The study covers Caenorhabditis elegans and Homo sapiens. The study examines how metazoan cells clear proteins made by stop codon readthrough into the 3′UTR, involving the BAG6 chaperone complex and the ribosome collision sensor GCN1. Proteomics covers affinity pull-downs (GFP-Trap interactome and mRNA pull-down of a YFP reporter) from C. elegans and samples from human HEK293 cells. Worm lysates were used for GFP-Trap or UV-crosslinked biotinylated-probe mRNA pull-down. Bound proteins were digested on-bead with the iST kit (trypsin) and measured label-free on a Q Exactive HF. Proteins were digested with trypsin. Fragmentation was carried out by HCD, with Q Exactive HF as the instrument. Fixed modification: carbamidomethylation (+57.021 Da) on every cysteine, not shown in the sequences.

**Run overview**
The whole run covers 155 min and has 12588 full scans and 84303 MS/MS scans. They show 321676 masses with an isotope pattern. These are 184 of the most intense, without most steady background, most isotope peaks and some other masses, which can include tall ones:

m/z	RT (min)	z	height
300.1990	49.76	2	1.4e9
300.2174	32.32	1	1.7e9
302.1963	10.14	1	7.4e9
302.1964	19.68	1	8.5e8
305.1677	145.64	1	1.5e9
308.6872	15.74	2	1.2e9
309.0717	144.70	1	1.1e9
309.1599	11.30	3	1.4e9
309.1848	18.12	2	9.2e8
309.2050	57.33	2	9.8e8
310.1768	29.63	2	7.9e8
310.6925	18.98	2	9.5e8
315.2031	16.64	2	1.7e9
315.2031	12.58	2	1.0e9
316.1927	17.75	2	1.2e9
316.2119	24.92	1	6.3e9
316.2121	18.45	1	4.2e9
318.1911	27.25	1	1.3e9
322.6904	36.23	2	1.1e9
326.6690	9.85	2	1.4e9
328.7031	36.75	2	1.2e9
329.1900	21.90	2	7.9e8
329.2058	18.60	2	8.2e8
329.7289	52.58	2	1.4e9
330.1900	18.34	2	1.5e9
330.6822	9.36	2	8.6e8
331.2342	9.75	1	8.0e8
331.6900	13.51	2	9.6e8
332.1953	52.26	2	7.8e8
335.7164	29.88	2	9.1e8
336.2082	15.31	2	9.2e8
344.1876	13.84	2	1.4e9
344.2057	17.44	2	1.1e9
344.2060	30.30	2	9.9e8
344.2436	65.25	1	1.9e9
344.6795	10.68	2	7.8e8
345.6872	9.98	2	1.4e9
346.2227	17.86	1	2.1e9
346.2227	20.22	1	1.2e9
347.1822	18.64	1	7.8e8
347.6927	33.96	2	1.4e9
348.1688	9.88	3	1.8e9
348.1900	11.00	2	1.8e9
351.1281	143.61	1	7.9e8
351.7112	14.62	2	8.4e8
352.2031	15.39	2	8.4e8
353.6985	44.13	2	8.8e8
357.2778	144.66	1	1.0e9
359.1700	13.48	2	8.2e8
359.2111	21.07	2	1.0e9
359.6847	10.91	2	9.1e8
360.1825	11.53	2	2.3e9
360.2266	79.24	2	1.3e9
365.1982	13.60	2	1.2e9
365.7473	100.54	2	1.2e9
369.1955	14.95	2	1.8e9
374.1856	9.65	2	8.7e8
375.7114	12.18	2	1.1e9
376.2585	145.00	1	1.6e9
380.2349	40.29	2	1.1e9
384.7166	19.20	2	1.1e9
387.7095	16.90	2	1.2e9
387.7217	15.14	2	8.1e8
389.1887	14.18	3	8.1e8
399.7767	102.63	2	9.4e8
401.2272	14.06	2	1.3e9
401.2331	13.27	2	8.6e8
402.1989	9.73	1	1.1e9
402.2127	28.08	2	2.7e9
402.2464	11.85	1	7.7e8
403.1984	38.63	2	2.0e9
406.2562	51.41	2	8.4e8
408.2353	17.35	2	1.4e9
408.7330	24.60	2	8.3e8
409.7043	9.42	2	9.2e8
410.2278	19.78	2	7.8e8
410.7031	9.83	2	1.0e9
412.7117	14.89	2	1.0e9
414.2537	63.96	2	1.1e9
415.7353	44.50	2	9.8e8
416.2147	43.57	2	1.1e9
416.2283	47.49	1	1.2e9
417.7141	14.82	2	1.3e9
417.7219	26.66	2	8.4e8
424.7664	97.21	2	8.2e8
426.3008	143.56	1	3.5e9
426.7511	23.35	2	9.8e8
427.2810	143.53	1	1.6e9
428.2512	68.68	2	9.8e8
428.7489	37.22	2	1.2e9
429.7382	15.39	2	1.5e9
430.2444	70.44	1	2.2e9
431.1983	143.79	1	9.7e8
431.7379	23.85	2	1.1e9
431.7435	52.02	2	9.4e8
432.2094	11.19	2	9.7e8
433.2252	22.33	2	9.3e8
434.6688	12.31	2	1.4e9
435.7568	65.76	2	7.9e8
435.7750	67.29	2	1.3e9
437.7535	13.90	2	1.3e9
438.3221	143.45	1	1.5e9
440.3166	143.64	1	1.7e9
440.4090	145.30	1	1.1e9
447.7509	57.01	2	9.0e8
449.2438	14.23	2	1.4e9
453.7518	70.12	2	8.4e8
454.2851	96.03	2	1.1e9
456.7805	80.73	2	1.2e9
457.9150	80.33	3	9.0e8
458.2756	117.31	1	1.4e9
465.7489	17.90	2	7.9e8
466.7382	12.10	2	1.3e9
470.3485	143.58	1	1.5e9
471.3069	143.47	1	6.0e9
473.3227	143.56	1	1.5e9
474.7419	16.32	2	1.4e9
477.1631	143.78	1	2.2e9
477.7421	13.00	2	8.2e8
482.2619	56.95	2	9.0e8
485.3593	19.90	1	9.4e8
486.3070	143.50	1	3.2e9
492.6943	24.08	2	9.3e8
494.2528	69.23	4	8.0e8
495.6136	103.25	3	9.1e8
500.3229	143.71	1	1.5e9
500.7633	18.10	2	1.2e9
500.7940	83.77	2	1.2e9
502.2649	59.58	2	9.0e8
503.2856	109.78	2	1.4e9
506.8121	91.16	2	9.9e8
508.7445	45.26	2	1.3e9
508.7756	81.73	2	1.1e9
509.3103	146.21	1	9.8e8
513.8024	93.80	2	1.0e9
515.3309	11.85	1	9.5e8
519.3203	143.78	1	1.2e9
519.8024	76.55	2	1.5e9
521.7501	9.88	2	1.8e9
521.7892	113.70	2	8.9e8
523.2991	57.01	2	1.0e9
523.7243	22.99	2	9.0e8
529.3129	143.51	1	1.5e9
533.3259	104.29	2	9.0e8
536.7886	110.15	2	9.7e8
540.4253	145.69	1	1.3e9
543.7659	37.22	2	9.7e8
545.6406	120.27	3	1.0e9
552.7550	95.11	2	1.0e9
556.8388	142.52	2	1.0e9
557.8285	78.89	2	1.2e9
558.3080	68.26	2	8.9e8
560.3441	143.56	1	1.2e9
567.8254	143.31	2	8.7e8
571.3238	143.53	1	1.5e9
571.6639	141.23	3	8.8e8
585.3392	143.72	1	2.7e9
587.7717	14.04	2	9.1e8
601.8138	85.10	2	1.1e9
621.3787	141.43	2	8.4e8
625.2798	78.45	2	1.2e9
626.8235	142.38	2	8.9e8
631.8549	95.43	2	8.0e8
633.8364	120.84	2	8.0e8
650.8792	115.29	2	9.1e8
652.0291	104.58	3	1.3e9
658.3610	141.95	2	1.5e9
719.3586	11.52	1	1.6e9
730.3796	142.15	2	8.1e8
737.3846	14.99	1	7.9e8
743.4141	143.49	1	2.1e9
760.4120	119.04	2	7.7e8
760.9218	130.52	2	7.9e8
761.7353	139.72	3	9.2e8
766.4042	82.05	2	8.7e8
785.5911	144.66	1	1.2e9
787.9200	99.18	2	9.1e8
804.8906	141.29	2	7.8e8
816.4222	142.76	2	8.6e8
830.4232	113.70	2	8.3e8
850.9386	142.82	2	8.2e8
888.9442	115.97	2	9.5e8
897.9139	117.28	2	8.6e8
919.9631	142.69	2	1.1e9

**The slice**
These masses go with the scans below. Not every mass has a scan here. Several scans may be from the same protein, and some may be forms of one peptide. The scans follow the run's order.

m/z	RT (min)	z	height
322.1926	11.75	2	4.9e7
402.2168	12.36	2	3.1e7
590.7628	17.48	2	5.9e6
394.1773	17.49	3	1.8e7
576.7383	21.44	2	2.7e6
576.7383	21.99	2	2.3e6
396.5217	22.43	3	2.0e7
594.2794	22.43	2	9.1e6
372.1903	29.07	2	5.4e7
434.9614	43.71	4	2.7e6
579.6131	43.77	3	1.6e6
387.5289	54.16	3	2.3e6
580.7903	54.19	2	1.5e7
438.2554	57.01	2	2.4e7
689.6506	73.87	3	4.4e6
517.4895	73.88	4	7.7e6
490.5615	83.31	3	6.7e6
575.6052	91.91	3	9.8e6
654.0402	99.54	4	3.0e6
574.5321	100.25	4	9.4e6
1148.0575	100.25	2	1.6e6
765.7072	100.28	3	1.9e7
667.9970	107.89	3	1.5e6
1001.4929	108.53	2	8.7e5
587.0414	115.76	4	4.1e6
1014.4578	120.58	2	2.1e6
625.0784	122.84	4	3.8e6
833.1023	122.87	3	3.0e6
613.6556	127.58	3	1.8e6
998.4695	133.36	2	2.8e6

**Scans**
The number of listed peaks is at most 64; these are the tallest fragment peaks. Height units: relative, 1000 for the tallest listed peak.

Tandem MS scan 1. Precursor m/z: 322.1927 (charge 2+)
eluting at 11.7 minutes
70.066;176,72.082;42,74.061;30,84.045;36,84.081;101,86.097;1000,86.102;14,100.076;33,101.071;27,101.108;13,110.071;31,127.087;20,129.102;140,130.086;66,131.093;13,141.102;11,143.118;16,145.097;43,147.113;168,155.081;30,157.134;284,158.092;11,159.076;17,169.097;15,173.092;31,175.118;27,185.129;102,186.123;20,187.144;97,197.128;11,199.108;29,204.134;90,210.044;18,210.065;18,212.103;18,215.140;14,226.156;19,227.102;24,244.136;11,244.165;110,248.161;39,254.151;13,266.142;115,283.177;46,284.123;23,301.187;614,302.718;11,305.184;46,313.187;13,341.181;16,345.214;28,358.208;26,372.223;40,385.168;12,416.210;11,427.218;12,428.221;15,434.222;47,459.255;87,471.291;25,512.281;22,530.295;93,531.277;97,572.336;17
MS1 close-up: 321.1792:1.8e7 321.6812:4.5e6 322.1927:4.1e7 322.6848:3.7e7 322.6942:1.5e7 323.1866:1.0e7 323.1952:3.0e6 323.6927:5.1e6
Peptide call: LASAPGK (probable)
Fragment annotation: 70.066 = imm P; 84.081 = imm K-NH3; 86.097 = imm L/I; 101.108 = imm K; 127.087 = internal PG-CO; 129.102 = y1-H2O; 130.086 = y1-NH3; 141.102 = internal AP-CO; 147.113 = y1; 155.081 = internal PG; 157.134 = a2; 159.076 = internal AS; 169.097 = internal AP; 185.129 = b2; 186.123 = y2-H2O; 204.134 = y2; 244.165 = a3; 254.151 = b3-H2O; 283.177 = y3-H2O; 301.187 = y3; 313.187 = parent-H2O²⁺; 372.223 = y4; 459.255 = y5; 512.281 = y6-H2O; 530.295 = y6

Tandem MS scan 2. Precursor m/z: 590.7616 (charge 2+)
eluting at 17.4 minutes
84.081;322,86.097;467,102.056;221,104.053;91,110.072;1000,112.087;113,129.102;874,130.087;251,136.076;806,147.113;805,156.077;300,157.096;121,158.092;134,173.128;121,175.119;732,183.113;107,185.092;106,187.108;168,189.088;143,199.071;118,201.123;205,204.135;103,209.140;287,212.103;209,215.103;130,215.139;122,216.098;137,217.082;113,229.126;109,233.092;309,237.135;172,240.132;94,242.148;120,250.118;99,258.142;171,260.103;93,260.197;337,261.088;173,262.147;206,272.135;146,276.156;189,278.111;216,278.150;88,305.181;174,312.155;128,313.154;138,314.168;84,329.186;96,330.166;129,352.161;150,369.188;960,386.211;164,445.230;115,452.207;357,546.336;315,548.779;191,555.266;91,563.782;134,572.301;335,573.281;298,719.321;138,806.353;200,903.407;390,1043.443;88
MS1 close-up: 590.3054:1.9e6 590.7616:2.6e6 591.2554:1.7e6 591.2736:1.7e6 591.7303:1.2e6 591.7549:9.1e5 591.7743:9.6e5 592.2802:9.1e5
Peptide call: YNPSANEEEK (secure)
Fragment annotation: 84.081 = imm K-NH3; 102.056 = imm E; 129.102 = y1-H2O; 130.087 = y1-NH3; 136.076 = imm Y; 147.113 = y1; 250.118 = a2; 258.142 = y2-H2O; 260.103 = b2-H2O; 261.088 = b2-NH3; 276.156 = y2; 278.111 = b2; 452.207 = y8²⁺; 719.321 = y6; 806.353 = y7; 903.407 = y8

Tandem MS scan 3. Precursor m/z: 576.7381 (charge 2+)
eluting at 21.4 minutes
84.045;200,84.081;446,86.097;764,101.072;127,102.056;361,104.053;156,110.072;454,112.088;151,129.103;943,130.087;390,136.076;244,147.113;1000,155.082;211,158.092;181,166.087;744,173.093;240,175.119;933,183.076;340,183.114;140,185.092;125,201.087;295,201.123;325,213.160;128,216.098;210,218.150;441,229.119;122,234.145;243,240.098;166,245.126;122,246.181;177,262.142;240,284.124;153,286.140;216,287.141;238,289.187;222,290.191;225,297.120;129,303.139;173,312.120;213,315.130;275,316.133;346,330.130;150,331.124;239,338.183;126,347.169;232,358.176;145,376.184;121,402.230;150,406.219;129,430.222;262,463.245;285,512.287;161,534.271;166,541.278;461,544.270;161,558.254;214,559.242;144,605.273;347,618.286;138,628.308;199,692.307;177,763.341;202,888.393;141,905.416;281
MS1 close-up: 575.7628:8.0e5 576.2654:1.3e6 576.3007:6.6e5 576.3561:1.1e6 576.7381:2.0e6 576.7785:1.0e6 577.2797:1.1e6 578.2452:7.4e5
Peptide call: EAEMSPGEM(ox)R (secure)
Fragment annotation: 84.045 = imm E-H2O; 102.056 = a1; 104.053 = imm M; 112.088 = imm R-NH3; 158.092 = y1-NH3; 173.093 = a2; 175.119 = y1; 183.076 = b2-H2O; 201.087 = b2; 284.124 = internal PGE; 303.139 = y5²⁺; 312.120 = b3-H2O; 316.133 = internal MSP; 330.130 = b3; 541.278 = y5-CH4SO; 605.273 = y5; 628.308 = y6-CH4SO; 692.307 = y6; 888.393 = y8-CH4SO

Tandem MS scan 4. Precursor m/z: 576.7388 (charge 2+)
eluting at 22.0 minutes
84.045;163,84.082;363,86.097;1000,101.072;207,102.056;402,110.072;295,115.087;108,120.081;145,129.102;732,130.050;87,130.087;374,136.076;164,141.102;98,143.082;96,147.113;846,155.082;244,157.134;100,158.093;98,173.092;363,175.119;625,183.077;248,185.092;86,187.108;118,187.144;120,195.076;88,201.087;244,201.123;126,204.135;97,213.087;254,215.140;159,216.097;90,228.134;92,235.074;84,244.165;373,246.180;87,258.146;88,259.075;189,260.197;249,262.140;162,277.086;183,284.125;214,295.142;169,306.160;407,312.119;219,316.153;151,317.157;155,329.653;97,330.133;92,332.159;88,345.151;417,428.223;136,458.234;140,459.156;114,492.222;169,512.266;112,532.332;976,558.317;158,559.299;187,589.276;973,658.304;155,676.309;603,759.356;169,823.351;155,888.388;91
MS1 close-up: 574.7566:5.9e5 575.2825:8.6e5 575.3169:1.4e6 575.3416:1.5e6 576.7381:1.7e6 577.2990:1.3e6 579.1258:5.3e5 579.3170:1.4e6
Same precursor as scan 3. A modification may sit on another residue here, which would move the fragments between the two sites. Shared peaks include scan 3's b2, b3 and y1.
Peptide call: EAEM(ox)SPGEMR (secure)
Fragment annotation: 84.045 = imm E-H2O; 102.056 = a1; 158.093 = y1-NH3; 173.092 = a2; 175.119 = y1; 183.077 = b2-H2O; 201.087 = b2; 284.125 = internal PGE; 295.142 = y5²⁺; 306.160 = y2; 312.119 = b3-H2O; 329.653 = y6-H2O²⁺; 330.133 = b3; 459.156 = b4-H2O; 492.222 = y4; 589.276 = y5; 658.304 = y6-H2O; 676.309 = y6; 823.351 = y7; 888.388 = y8-CH4SO

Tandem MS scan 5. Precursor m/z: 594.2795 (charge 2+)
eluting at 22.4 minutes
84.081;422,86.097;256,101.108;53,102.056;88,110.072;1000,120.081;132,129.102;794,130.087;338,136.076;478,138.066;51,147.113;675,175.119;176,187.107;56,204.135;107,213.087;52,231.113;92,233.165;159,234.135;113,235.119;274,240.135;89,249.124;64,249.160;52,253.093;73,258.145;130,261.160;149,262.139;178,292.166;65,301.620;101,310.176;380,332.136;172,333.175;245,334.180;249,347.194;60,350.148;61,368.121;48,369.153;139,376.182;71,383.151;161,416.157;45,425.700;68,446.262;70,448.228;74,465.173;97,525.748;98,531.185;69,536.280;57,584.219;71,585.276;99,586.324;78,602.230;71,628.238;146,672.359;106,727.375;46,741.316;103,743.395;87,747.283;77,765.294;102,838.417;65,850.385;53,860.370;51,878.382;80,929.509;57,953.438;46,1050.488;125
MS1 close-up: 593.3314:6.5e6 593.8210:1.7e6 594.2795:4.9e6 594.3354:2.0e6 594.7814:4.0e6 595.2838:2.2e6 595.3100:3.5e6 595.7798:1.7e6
Peptide call: HPDHDYIYK (secure)
Fragment annotation: 84.081 = imm K-NH3; 86.097 = imm L/I; 101.108 = imm K; 110.072 = imm H; 129.102 = y1-H2O; 130.087 = y1-NH3; 136.076 = imm Y; 147.113 = y1; 213.087 = internal PD; 235.119 = b2; 253.093 = internal DH; 292.166 = y2-H2O; 301.620 = b5²⁺; 310.176 = y2; 332.136 = b3-H2O; 350.148 = b3; 368.121 = internal DHD; 383.151 = b6²⁺; 416.157 = internal HDY; 465.173 = internal PDHD; 525.748 = y8²⁺; 531.185 = internal DHDY; 584.219 = b5-H2O; 585.276 = parent-H2O²⁺; 586.324 = y4; 602.230 = b5; 628.238 = internal PDHDY; 741.316 = internal PDHDYI; 747.283 = b6-H2O; 765.294 = b6; 838.417 = y6; 850.385 = a7; 860.370 = b7-H2O; 878.382 = b7; 953.438 = y7; 1050.488 = y8

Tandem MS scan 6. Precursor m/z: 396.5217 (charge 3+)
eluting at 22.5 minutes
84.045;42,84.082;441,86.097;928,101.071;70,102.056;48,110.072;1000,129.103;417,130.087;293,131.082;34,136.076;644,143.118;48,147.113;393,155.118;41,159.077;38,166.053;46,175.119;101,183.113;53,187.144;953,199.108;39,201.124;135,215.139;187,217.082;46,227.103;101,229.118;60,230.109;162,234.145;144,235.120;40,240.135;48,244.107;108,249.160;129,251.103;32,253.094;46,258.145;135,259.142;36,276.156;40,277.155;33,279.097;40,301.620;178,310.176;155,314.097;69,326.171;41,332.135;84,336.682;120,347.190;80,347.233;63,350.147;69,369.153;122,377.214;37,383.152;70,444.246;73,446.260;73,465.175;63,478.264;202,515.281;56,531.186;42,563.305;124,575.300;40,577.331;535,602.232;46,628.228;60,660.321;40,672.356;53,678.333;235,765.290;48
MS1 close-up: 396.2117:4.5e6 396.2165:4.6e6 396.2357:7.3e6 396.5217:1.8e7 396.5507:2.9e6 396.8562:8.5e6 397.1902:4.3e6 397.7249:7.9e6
Same neutral mass as scan 5, in a different charge state and at about the same time. Recurring here: scan 5's b2, b3, b5, b5²⁺, b6, b6²⁺, y1 and y2.
Peptide call: HPDHDYIYK (secure)
Fragment annotation: 84.082 = imm K-NH3; 86.097 = imm L/I; 110.072 = imm H; 129.103 = y1-H2O; 130.087 = y1-NH3; 136.076 = imm Y; 147.113 = y1; 235.120 = b2; 244.107 = b4²⁺; 249.160 = internal YI-CO; 251.103 = internal DY-CO; 253.094 = internal DH; 277.155 = internal YI; 279.097 = internal DY; 301.620 = b5²⁺; 310.176 = y2; 332.135 = b3-H2O; 350.147 = b3; 383.152 = b6²⁺; 465.175 = internal PDHD; 531.186 = internal DHDY; 602.232 = b5; 765.290 = b6

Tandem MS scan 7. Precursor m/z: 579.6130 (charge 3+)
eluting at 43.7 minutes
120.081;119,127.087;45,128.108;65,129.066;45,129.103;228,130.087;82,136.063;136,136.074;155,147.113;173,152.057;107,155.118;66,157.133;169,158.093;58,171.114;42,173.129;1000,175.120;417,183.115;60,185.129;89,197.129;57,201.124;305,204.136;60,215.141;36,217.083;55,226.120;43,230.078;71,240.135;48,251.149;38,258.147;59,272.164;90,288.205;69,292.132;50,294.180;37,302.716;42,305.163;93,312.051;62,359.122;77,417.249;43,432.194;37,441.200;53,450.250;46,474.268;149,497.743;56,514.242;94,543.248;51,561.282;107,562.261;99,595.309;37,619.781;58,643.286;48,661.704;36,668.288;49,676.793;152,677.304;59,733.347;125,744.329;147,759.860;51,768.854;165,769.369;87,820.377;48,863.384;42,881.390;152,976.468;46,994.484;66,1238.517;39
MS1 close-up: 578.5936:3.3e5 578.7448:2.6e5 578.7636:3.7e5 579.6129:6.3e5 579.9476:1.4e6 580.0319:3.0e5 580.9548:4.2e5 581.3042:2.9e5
Peptide call: TVAINDELHTEHSDR (secure)
Fragment annotation: 157.133 = internal AI-CO; 158.093 = y1-NH3; 171.114 = internal VA; 173.129 = a2; 175.120 = y1; 183.115 = b2-H2O; 185.129 = internal AI; 201.124 = b2; 230.078 = internal ND; 272.164 = b3; 359.122 = internal NDE; 432.194 = y7-H2O²⁺; 441.200 = y7²⁺; 497.743 = y8²⁺; 514.242 = y4; 562.261 = y9²⁺; 619.781 = y10²⁺; 643.286 = y5; 668.288 = y11-NH3²⁺; 676.793 = y11²⁺; 733.347 = y12²⁺; 744.329 = y6; 759.860 = y13-H2O²⁺; 768.854 = y13²⁺; 863.384 = y7-H2O; 881.390 = y7; 976.468 = b9-NH3; 994.484 = y8; 1238.517 = y10

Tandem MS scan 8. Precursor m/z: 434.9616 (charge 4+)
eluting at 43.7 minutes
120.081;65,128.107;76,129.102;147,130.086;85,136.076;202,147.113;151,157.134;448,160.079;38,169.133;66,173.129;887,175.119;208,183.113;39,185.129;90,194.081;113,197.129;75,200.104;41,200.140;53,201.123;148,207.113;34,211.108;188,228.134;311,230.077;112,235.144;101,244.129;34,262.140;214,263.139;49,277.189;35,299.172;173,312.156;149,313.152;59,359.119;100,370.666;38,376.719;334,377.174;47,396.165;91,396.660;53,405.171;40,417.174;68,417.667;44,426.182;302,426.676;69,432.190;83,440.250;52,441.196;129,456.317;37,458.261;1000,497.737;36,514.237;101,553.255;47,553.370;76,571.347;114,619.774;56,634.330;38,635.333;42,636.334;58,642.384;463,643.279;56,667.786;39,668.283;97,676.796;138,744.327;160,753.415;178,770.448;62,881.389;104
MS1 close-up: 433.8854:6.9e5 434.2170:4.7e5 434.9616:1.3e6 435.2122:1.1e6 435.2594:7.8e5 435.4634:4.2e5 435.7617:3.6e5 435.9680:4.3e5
The same neutral mass as scan 7, in a different charge state and at about the same time. The peaks in common include scan 7's y4, y5, y6, y7, y7²⁺, y8²⁺, y10²⁺ and y11²⁺.
Peptide call: TVAINDELHTEHSDR (secure)
Fragment annotation: 173.129 = a2; 175.119 = y1; 183.113 = b2-H2O; 201.123 = b2; 299.172 = internal AIN; 359.119 = internal NDE; 377.174 = y3; 432.190 = y7-H2O²⁺; 441.196 = y7²⁺; 497.737 = y8²⁺; 514.237 = y4; 553.255 = y9-H2O²⁺; 619.774 = y10²⁺; 643.279 = y5; 667.786 = y11-H2O²⁺; 668.283 = y11-NH3²⁺; 676.796 = y11²⁺; 744.327 = y6; 881.389 = y7

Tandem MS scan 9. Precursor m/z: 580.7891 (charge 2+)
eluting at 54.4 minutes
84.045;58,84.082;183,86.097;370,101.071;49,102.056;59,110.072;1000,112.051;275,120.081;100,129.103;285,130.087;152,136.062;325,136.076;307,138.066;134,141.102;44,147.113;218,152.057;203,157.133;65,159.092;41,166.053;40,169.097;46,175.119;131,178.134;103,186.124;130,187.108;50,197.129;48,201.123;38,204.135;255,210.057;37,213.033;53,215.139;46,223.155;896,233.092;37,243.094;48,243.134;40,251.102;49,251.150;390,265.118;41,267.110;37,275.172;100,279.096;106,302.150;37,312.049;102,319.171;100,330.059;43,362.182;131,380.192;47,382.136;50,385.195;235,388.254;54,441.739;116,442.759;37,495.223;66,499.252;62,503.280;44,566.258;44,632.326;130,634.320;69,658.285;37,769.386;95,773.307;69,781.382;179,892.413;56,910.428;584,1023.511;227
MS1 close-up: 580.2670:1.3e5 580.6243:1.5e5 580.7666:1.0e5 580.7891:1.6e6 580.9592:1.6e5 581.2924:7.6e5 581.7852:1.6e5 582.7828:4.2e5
Peptide call: HIEFSVEGSR (secure)
Fragment annotation: 84.045 = imm E-H2O; 86.097 = imm L/I; 102.056 = imm E; 110.072 = imm H; 120.081 = imm F; 169.097 = internal SV-H2O; 175.119 = y1; 187.108 = internal SV; 215.139 = internal IE-CO; 223.155 = a2; 243.134 = internal IE; 251.150 = b2; 302.150 = y3-NH3; 319.171 = y3; 362.182 = b3-H2O; 380.192 = b3; 634.320 = y6; 781.382 = y7; 892.413 = y8-H2O; 910.428 = y8; 1023.511 = y9

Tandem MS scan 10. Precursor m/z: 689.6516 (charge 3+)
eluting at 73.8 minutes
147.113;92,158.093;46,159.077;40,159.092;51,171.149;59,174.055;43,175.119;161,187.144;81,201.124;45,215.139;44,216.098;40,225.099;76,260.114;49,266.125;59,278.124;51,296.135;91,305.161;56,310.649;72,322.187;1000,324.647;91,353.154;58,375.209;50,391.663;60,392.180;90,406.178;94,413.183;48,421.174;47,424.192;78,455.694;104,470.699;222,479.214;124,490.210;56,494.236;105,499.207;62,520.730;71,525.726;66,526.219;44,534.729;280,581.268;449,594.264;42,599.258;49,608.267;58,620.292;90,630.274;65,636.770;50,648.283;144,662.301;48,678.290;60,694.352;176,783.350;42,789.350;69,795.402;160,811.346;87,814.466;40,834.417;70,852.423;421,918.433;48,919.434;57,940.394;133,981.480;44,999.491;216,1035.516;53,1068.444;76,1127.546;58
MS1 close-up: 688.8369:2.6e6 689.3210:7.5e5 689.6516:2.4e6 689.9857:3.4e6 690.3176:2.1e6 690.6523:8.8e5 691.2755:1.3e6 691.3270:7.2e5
Peptide call: ASHQSHYEQFGTISGDFR (secure)
Fragment annotation: 158.093 = y1-NH3; 159.077 = b2; 175.119 = y1; 187.144 = internal TI-CO; 201.124 = internal IS; 215.139 = internal TI; 216.098 = internal QS; 225.099 = internal SH; 266.125 = internal HQ; 278.124 = b3-H2O; 296.135 = b3; 305.161 = y2-NH3; 322.187 = y2; 324.647 = b6²⁺; 353.154 = internal SHQ; 406.178 = b7²⁺; 421.174 = internal YEQ; 424.192 = b4; 470.699 = b8²⁺; 494.236 = y4; 525.726 = b9-H2O²⁺; 526.219 = b9-NH3²⁺; 534.729 = b9²⁺; 581.268 = y5; 599.258 = b10-H2O²⁺; 608.267 = b10²⁺; 620.292 = y11-NH3²⁺; 630.274 = b6-H2O; 636.770 = b11²⁺; 648.283 = b6; 678.290 = b12-H2O²⁺; 694.352 = y6; 783.350 = a7; 795.402 = y7; 811.346 = b7; 834.417 = y8-H2O; 852.423 = y8; 940.394 = b8; 981.480 = y9-H2O; 999.491 = y9; 1068.444 = b9; 1127.546 = y10

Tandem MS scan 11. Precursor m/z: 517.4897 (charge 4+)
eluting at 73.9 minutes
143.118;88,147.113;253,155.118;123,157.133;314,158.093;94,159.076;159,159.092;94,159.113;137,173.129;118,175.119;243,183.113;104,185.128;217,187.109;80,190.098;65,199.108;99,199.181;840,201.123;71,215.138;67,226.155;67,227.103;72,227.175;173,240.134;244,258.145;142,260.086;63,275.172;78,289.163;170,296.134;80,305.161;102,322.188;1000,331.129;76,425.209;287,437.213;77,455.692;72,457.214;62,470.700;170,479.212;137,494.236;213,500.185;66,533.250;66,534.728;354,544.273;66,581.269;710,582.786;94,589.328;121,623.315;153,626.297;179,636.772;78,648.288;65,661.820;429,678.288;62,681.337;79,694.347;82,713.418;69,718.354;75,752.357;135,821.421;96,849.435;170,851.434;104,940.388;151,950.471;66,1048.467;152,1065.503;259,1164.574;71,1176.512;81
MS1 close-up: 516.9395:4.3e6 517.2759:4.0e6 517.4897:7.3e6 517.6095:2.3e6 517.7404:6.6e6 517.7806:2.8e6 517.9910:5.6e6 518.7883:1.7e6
The same neutral mass as scan 10, in a different charge state and at about the same time. The peaks in common include scan 10's b8²⁺, b9²⁺, b11²⁺, y1, y2, y4, y5 and y6.
Peptide call: ASHQSHYEQFGTISGDFR (secure)
Fragment annotation: 158.093 = y1-NH3; 159.076 = b2; 175.119 = y1; 240.134 = internal ISG-H2O; 258.145 = internal ISG; 260.086 = internal SGD; 296.134 = b3; 305.161 = y2-NH3; 322.188 = y2; 437.213 = y3; 470.700 = b8²⁺; 494.236 = y4; 534.728 = b9²⁺; 581.269 = y5; 636.772 = b11²⁺; 648.288 = b6; 678.288 = b12-H2O²⁺; 694.347 = y6; 940.388 = b8

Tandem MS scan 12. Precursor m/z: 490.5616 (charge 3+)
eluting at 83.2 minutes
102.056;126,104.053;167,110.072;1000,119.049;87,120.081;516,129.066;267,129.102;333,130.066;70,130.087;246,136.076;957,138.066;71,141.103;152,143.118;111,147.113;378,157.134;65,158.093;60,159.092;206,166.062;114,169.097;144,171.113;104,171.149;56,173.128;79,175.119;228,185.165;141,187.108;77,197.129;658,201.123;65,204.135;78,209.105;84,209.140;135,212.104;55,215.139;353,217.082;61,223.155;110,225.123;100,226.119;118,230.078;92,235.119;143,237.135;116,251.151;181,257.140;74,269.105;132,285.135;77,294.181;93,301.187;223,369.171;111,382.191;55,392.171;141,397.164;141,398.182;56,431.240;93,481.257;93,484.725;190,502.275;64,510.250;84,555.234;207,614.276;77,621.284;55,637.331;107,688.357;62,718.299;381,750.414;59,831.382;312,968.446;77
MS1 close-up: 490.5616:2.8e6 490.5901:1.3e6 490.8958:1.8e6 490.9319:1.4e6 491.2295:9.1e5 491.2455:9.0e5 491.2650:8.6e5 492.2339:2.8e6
Peptide call: EIGAMHLYYGCR (secure)
Fragment annotation: 102.056 = a1; 104.053 = imm M; 110.072 = imm H; 129.066 = internal GA; 136.076 = imm Y; 143.118 = internal IG-CO; 158.093 = y1-NH3; 171.113 = internal IG; 175.119 = y1; 215.139 = a2; 223.155 = internal HL-CO; 225.123 = b2-H2O; 251.151 = internal HL; 269.105 = internal MH; 382.191 = internal MHL; 392.171 = y3; 397.164 = internal GAMH; 484.725 = y7²⁺; 555.234 = y4; 614.276 = y10²⁺; 621.284 = b6-H2O; 718.299 = y5; 831.382 = y6; 968.446 = y7

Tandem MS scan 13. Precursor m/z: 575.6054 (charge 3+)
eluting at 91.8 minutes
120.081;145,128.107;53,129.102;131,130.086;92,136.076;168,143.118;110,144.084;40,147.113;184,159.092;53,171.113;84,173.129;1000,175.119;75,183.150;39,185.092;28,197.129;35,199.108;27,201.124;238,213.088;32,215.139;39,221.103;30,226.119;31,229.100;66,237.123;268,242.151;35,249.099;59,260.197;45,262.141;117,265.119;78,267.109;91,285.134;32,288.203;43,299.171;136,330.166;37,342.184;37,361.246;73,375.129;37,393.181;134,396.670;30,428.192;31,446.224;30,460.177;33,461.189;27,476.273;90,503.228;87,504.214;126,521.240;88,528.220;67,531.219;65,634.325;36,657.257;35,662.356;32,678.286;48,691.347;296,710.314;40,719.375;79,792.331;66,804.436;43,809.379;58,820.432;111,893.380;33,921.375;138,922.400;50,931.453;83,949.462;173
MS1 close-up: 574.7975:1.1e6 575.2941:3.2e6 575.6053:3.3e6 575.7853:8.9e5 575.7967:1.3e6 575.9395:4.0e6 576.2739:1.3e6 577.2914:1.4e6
Peptide call: TYEHFNEIGIQMDK (secure)
Fragment annotation: 120.081 = imm F; 129.102 = y1-H2O; 130.086 = y1-NH3; 136.076 = imm Y; 147.113 = y1; 237.123 = a2; 262.141 = y2; 265.119 = b2; 299.171 = internal GIQ; 393.181 = y3; 396.670 = b6²⁺; 461.189 = b7²⁺; 503.228 = y4-H2O; 504.214 = y4-NH3; 521.240 = y4; 528.220 = internal EHFN; 531.219 = b4; 634.325 = y5; 678.286 = b5; 691.347 = y6; 792.331 = b6; 804.436 = y7; 893.380 = a7; 921.375 = b7

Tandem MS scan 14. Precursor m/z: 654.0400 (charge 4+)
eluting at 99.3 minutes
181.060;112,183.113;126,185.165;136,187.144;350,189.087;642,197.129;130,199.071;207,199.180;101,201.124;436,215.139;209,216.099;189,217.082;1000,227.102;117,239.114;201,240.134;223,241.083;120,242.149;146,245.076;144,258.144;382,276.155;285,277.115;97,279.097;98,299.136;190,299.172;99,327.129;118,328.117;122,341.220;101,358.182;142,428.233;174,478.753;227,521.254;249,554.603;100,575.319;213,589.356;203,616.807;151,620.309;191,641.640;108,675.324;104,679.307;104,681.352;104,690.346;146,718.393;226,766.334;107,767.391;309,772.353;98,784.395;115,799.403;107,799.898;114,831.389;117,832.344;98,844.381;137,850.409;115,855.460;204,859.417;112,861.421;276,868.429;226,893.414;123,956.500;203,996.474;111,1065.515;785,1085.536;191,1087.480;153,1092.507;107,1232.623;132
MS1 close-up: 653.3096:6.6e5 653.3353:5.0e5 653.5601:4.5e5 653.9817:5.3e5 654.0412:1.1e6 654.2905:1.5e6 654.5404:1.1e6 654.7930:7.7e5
Peptide call: TDEEDTHAM(ox)STFFETHESLLEK (secure)
Fragment annotation: 183.113 = internal SL-H2O; 189.087 = a2; 199.071 = b2-H2O; 201.124 = internal SL; 217.082 = b2; 239.114 = internal TH; 245.076 = internal DE; 258.144 = y2-H2O; 276.155 = y2; 328.117 = b3-H2O; 428.233 = y7²⁺; 478.753 = y8²⁺; 589.356 = y5; 616.807 = y10²⁺; 641.640 = y16³⁺; 675.324 = y17³⁺; 681.352 = y11-H2O²⁺; 690.346 = y11²⁺; 718.393 = y6; 784.395 = y13²⁺; 855.460 = y7; 861.421 = y15-CH4SO²⁺; 893.414 = y15²⁺; 956.500 = y8; 1085.536 = y9; 1232.623 = y10

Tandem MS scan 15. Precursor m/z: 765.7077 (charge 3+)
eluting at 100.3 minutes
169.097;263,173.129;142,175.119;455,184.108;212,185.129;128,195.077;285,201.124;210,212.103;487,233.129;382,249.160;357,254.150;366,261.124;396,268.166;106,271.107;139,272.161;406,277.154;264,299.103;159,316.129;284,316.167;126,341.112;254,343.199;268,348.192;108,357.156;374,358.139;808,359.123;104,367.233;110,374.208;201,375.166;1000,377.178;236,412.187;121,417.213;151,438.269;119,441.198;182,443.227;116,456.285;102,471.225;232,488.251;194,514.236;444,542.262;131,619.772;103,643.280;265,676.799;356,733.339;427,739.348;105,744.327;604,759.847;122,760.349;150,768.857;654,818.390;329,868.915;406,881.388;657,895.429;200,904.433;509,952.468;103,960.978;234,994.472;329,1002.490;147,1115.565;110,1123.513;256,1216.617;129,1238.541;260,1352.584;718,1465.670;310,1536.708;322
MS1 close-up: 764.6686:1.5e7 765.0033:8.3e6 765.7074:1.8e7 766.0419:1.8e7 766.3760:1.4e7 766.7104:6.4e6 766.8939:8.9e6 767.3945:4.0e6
Against scan 8, this peptide measures about 558.28 Da heavier. Recurring here: that scan's y3, y4, y5, y6, y7, y7²⁺, y10²⁺ and y11²⁺.
Peptide call: NPYLATVAINDELHTEHSDR (secure)
Fragment annotation: 173.129 = internal TV-CO; 175.119 = y1; 184.108 = a2; 185.129 = internal LA; 195.077 = b2-NH3; 201.124 = internal TV; 212.103 = b2; 233.129 = internal PY-CO; 249.160 = internal YL-CO; 254.150 = internal ATV-H2O; 261.124 = internal PY; 272.161 = internal ATV; 277.154 = internal YL; 341.112 = internal NDE-H2O; 343.199 = internal ATVA; 348.192 = internal YLA; 357.156 = b3-H2O; 358.139 = b3-NH3; 359.123 = internal NDE; 374.208 = internal PYL; 375.166 = b3; 377.178 = y3; 441.198 = y7²⁺; 471.225 = b4-NH3; 488.251 = b4; 514.236 = y4; 542.262 = b5-NH3; 619.772 = y10²⁺; 643.280 = y5; 676.799 = y11²⁺; 733.339 = y12²⁺; 744.327 = y6; 759.847 = y13-H2O²⁺; 760.349 = y13-NH3²⁺; 768.857 = y13²⁺; 818.390 = y14²⁺; 868.915 = y15²⁺; 881.388 = y7; 895.429 = y16-H2O²⁺; 904.433 = y16²⁺; 952.468 = y17-NH3²⁺; 960.978 = y17²⁺; 994.472 = y8; 1123.513 = y9; 1238.541 = y10; 1352.584 = y11; 1465.670 = y12; 1536.708 = y13

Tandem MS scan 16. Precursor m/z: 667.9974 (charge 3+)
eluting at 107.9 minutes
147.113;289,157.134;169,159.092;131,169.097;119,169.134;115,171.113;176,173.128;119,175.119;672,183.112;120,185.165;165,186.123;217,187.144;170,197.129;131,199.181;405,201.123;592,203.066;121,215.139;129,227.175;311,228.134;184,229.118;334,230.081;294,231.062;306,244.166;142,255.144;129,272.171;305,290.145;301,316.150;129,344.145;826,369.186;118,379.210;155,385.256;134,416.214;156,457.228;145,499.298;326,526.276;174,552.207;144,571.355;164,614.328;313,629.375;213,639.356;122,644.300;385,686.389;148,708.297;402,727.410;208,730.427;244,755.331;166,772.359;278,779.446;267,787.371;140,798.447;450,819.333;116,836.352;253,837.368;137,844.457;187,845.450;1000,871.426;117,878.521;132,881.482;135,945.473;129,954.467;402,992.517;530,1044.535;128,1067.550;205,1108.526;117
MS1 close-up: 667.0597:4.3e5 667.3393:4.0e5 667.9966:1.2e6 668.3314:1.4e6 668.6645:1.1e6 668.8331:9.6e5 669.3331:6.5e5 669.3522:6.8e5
Peptide call: LQHFIEEGLVQGVM(ox)DDR (secure)
Fragment annotation: 175.119 = y1; 290.145 = y2; 379.210 = b3; 526.276 = b4; 552.207 = y4; 639.356 = b5; 644.300 = y6-CH4SO; 708.297 = y6; 772.359 = y7-CH4SO; 819.333 = y7-NH3; 836.352 = y7; 871.426 = y8-CH4SO; 954.467 = b8; 1067.550 = b9

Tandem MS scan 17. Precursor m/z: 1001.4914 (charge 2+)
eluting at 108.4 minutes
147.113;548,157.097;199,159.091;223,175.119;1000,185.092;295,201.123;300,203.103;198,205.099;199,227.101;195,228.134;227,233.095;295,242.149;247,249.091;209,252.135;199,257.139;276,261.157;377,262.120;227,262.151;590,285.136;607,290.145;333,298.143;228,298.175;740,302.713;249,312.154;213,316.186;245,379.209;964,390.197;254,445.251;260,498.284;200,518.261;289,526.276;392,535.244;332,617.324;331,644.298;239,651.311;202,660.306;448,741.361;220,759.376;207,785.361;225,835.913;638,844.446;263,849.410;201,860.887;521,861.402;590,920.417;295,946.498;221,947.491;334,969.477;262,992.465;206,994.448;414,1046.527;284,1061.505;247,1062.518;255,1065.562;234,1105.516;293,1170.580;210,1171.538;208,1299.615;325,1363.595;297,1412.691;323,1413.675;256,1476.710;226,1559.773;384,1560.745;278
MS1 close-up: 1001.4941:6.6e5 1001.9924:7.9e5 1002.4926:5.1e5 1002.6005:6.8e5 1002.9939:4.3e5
The same neutral mass as scan 16, in a different charge state and at about the same time. Shared peaks include scan 16's b3, b4, y1 and y2.
Peptide call: LQHFIEEGLVQGVM(ox)DDR (probable)
Fragment annotation: 175.119 = y1; 242.149 = b2; 290.145 = y2; 379.209 = b3; 498.284 = a4; 526.276 = b4; 644.298 = y6-CH4SO; 992.465 = parent-H2O²⁺; 1105.516 = y10; 1170.580 = y11-CH4SO; 1299.615 = y12-CH4SO; 1363.595 = y12; 1412.691 = y13-CH4SO; 1476.710 = y13; 1559.773 = y14-CH4SO

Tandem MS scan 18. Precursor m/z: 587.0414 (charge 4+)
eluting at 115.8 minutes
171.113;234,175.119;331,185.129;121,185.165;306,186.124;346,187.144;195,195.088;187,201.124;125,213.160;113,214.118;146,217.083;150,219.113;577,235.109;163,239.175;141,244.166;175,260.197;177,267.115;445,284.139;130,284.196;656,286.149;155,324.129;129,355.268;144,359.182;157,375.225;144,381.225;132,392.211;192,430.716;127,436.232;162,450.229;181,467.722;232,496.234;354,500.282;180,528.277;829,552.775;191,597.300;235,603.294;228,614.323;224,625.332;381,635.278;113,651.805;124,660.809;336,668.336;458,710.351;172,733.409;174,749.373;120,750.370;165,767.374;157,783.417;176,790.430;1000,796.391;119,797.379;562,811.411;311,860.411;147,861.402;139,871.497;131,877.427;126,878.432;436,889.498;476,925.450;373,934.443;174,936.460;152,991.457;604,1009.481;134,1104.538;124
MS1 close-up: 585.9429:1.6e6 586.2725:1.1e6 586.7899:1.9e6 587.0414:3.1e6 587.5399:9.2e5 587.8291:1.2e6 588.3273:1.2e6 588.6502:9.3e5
Peptide call: ERLEPWNVDTIGHEAFSTSR isolated at M+1 (secure)
Fragment annotation: 171.113 = internal IG; 175.119 = y1; 186.124 = internal NV-CO; 195.088 = internal GH; 214.118 = internal NV; 217.083 = internal DT; 219.113 = internal AF; 235.109 = internal FS; 284.139 = internal PW; 286.149 = b2; 324.129 = internal GHE; 381.225 = b3-H2O; 450.229 = y4; 467.722 = y8²⁺; 496.234 = y9²⁺; 500.282 = a4; 528.277 = b4; 552.775 = y10²⁺; 597.300 = y5; 603.294 = y11²⁺; 625.332 = b5; 651.805 = y12-H2O²⁺; 660.809 = y12²⁺; 668.336 = y6; 710.351 = y13²⁺; 767.374 = y14²⁺; 783.417 = a6; 797.379 = y7; 811.411 = b6; 860.411 = y15²⁺; 925.450 = b7; 934.443 = y8; 991.457 = y9; 1104.538 = y10

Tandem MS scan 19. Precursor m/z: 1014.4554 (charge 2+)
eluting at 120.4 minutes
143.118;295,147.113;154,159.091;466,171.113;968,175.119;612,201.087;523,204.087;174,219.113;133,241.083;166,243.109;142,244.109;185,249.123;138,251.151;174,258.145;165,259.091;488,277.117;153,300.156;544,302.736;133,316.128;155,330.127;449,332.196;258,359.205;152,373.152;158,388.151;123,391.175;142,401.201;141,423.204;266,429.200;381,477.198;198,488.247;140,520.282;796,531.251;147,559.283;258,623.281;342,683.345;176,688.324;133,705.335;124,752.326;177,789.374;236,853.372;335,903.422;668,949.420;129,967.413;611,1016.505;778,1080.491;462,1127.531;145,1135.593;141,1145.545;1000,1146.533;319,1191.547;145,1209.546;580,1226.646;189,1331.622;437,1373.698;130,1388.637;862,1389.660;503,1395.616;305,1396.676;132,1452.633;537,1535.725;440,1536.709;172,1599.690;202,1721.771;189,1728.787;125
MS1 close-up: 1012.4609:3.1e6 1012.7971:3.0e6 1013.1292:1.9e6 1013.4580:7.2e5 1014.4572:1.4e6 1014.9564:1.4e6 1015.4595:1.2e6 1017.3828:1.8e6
Peptide call: VAEEFGWELNTEAETM(ox)R (secure)
Fragment annotation: 143.118 = a2; 159.091 = imm W; 171.113 = b2; 175.119 = y1; 300.156 = b3; 330.127 = internal AEE; 359.205 = y3-CH4SO; 373.152 = internal GWE; 391.175 = internal FGW; 401.201 = a4; 423.204 = y3; 429.200 = b4; 477.198 = internal AEEF; 488.247 = y4-CH4SO; 559.283 = y5-CH4SO; 623.281 = y5; 688.324 = y6-CH4SO; 752.326 = y6; 789.374 = y7-CH4SO; 853.372 = y7; 903.422 = y8-CH4SO; 949.420 = y8-H2O; 967.413 = y8; 1016.505 = y9-CH4SO; 1080.491 = y9; 1145.545 = y10-CH4SO; 1191.547 = y10-H2O; 1209.546 = y10; 1331.622 = y11-CH4SO; 1388.637 = y12-CH4SO; 1395.616 = y11; 1452.633 = y12; 1599.690 = y13; 1728.787 = y14

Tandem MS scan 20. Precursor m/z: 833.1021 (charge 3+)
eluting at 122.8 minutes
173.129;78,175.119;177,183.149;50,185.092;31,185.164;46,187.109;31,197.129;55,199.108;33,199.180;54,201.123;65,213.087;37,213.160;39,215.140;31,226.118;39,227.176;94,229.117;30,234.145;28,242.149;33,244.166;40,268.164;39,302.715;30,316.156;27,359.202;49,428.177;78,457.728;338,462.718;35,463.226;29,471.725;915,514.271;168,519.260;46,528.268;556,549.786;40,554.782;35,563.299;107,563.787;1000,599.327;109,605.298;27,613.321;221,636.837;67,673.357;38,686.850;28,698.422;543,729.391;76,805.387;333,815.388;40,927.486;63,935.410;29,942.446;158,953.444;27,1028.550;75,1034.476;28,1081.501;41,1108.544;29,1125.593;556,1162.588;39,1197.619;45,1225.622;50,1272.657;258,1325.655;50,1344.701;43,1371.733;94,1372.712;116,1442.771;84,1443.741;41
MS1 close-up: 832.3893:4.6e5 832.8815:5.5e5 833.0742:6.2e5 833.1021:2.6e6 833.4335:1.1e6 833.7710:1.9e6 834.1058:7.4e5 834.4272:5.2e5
Peptide call: IRYEAGDHLAVFPTNDPVLVDR (probable)
Fragment annotation: 175.119 = y1; 185.092 = internal DP-CO; 185.164 = internal VL-CO; 197.129 = internal PV; 199.108 = internal PT; 213.087 = internal DP; 213.160 = internal VL; 428.177 = internal PTND; 462.718 = b8-H2O²⁺; 471.725 = b8²⁺; 519.260 = b9-H2O²⁺; 528.268 = b9²⁺; 554.782 = b10-H2O²⁺; 563.299 = y10²⁺; 563.787 = b10²⁺; 613.321 = b11²⁺; 636.837 = y11²⁺; 686.850 = b12²⁺; 698.422 = y6; 805.387 = b7; 927.486 = y8; 942.446 = b8; 1028.550 = y9; 1108.544 = b10-H2O; 1125.593 = y10; 1225.622 = b11; 1272.657 = y11; 1344.701 = a12; 1371.733 = y12; 1372.712 = b12; 1442.771 = y13

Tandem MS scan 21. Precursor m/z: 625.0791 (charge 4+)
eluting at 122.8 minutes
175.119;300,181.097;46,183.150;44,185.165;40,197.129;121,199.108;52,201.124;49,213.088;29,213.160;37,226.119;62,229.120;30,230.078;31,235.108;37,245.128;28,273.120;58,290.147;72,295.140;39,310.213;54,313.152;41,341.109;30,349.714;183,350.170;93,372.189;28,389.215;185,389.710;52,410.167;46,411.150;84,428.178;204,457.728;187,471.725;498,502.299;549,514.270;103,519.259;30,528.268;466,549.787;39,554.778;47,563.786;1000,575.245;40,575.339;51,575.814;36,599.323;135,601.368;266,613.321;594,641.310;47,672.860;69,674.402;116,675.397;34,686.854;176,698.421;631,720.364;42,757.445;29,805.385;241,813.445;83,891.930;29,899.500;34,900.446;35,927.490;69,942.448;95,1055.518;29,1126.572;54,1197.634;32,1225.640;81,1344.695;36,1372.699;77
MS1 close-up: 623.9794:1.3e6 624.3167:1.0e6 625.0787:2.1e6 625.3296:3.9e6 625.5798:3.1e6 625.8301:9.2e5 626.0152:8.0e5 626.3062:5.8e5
Same neutral mass as scan 20, in a different charge state and at about the same time. The peaks in common include that scan's b10²⁺, b11, b11²⁺, b12, b12²⁺, y1, y6 and y8.
Peptide call: IRYEAGDHLAVFPTNDPVLVDR (secure)
Fragment annotation: 175.119 = y1; 181.097 = internal PT-H2O; 185.165 = internal VL-CO; 197.129 = internal PV; 199.108 = internal PT; 213.088 = internal DP; 213.160 = internal VL; 230.078 = internal ND; 245.128 = internal FP; 273.120 = y2-NH3; 290.147 = y2; 295.140 = internal PTN-H2O; 310.213 = internal PVL; 313.152 = internal PTN; 349.714 = y6²⁺; 372.189 = y3-NH3; 389.215 = y3; 428.178 = internal PTND; 471.725 = b8²⁺; 502.299 = y4; 519.259 = b9-H2O²⁺; 528.268 = b9²⁺; 554.778 = b10-H2O²⁺; 563.786 = b10²⁺; 601.368 = y5; 613.321 = b11²⁺; 686.854 = b12²⁺; 698.421 = y6; 805.385 = b7; 813.445 = y7; 891.930 = b16-NH3²⁺; 900.446 = b16²⁺; 927.490 = y8; 942.448 = b8; 1126.572 = b10; 1197.634 = a11; 1225.640 = b11; 1372.699 = b12

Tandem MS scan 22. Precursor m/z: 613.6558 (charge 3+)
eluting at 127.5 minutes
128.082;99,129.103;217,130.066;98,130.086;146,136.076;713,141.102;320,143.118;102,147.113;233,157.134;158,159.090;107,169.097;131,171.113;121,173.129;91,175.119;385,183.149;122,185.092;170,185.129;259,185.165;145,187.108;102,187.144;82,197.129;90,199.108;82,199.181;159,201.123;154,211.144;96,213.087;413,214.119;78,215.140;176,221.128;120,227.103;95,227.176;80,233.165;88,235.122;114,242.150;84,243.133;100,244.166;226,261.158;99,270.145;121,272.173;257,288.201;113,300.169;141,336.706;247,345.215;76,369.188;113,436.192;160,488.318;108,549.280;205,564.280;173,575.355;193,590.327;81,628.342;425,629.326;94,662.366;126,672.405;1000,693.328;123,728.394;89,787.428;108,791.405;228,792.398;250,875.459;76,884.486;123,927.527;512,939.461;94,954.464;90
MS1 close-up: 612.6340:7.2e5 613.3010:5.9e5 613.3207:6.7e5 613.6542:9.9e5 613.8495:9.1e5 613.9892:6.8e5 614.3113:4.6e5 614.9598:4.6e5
Peptide call: SNPHLIEYPDPSSILR isolated at M+1 (secure)
Fragment annotation: 136.076 = imm Y; 175.119 = y1; 288.201 = y2; 336.706 = y6²⁺; 436.192 = b4; 488.318 = y4; 549.280 = b5; 575.355 = y5; 590.327 = internal PHLIE; 662.366 = b6; 672.405 = y6; 787.428 = y7; 791.405 = b7; 884.486 = y8; 954.464 = b8

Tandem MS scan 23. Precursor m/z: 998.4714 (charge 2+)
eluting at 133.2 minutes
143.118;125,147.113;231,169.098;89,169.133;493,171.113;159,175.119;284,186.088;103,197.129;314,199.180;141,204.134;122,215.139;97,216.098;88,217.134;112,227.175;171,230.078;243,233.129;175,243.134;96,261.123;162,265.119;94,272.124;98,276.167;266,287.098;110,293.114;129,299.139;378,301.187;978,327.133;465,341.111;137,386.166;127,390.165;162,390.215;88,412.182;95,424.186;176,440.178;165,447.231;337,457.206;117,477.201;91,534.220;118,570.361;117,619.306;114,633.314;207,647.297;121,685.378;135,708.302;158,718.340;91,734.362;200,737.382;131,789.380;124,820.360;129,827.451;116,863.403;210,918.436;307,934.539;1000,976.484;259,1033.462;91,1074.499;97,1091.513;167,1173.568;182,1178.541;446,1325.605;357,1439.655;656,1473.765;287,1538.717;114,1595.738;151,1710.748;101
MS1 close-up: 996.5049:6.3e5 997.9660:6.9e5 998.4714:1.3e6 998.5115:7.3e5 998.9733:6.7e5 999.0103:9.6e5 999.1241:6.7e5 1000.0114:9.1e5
Peptide call: LLEPFSQM(ox)DPIGMEDTR isolated at M+1 (favoured)
Fragment annotation: 175.119 = y1; 199.180 = a2; 227.175 = b2; 276.167 = y2; 708.302 = y6; 820.360 = y14²⁺; 918.436 = y8; 1033.462 = y9

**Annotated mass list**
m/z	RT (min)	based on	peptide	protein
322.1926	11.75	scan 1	LASAPGK	C05D2.8
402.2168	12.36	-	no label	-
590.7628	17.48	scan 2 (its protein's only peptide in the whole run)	YNPSANEEEK	xpa-1 (rests on one peptide)
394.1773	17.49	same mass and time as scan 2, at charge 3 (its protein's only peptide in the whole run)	YNPSANEEEK	xpa-1 (rests on one peptide)
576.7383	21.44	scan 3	EAEMSPGEM(ox)R	mrpl-45
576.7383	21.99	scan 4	EAEM(ox)SPGEMR	mrpl-45
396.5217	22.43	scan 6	HPDHDYIYK	emb-8
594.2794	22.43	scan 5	HPDHDYIYK	emb-8
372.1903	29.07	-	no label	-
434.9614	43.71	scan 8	TVAINDELHTEHSDR	emb-8
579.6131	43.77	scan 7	TVAINDELHTEHSDR	emb-8
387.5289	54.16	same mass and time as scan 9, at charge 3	HIEFSVEGSR	emb-8
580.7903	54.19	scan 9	HIEFSVEGSR	emb-8
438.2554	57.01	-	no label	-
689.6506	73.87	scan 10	ASHQSHYEQFGTISGDFR	C05D2.8
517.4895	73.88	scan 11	ASHQSHYEQFGTISGDFR	C05D2.8
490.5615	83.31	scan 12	EIGAMHLYYGCR	emb-8
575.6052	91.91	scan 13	TYEHFNEIGIQMDK	emb-8
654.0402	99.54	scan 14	TDEEDTHAM(ox)STFFETHESLLEK	cdc-37
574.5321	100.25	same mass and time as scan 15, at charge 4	NPYLATVAINDELHTEHSDR	emb-8
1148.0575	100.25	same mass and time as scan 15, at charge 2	NPYLATVAINDELHTEHSDR	emb-8
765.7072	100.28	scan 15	NPYLATVAINDELHTEHSDR	emb-8
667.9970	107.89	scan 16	LQHFIEEGLVQGVM(ox)DDR	ufbp-1
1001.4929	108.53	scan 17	LQHFIEEGLVQGVM(ox)DDR	ufbp-1
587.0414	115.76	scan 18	ERLEPWNVDTIGHEAFSTSR isolated at M+1	cdc-37
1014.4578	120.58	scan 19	VAEEFGWELNTEAETM(ox)R	emb-8
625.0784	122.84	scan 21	IRYEAGDHLAVFPTNDPVLVDR	emb-8
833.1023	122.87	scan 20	IRYEAGDHLAVFPTNDPVLVDR	emb-8
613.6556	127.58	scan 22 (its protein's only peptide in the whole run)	SNPHLIEYPDPSSILR isolated at M+1	Integrase zinc-binding domain-containing protein (Q21234) (rests on one peptide)
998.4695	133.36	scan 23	LLEPFSQM(ox)DPIGMEDTR isolated at M+1 (uncertain)	gbf-1, if the peptide is right

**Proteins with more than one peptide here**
- Scans 1, 10 and 11: 2 peptides of DUF3598 domain-containing protein (C05D2.8, O45136). These scans cover residues 186-192 and 255-272 of its 426 residues.
- Scans 5, 6, 7, 8, 9, 12, 13, 15, 19, 20 and 21: 8 peptides of NADPH--cytochrome P450 reductase (emb-8, Q09590). These scans cover residues 170-183, 220-236, 271-290, 294-325 and 541-561 of its 662 residues.
- Scans 14 and 18: 2 peptides of Probable Hsp90 co-chaperone cdc37 (cdc-37, O02108). These scans cover residues 105-124 and 138-159 of its 370 residues.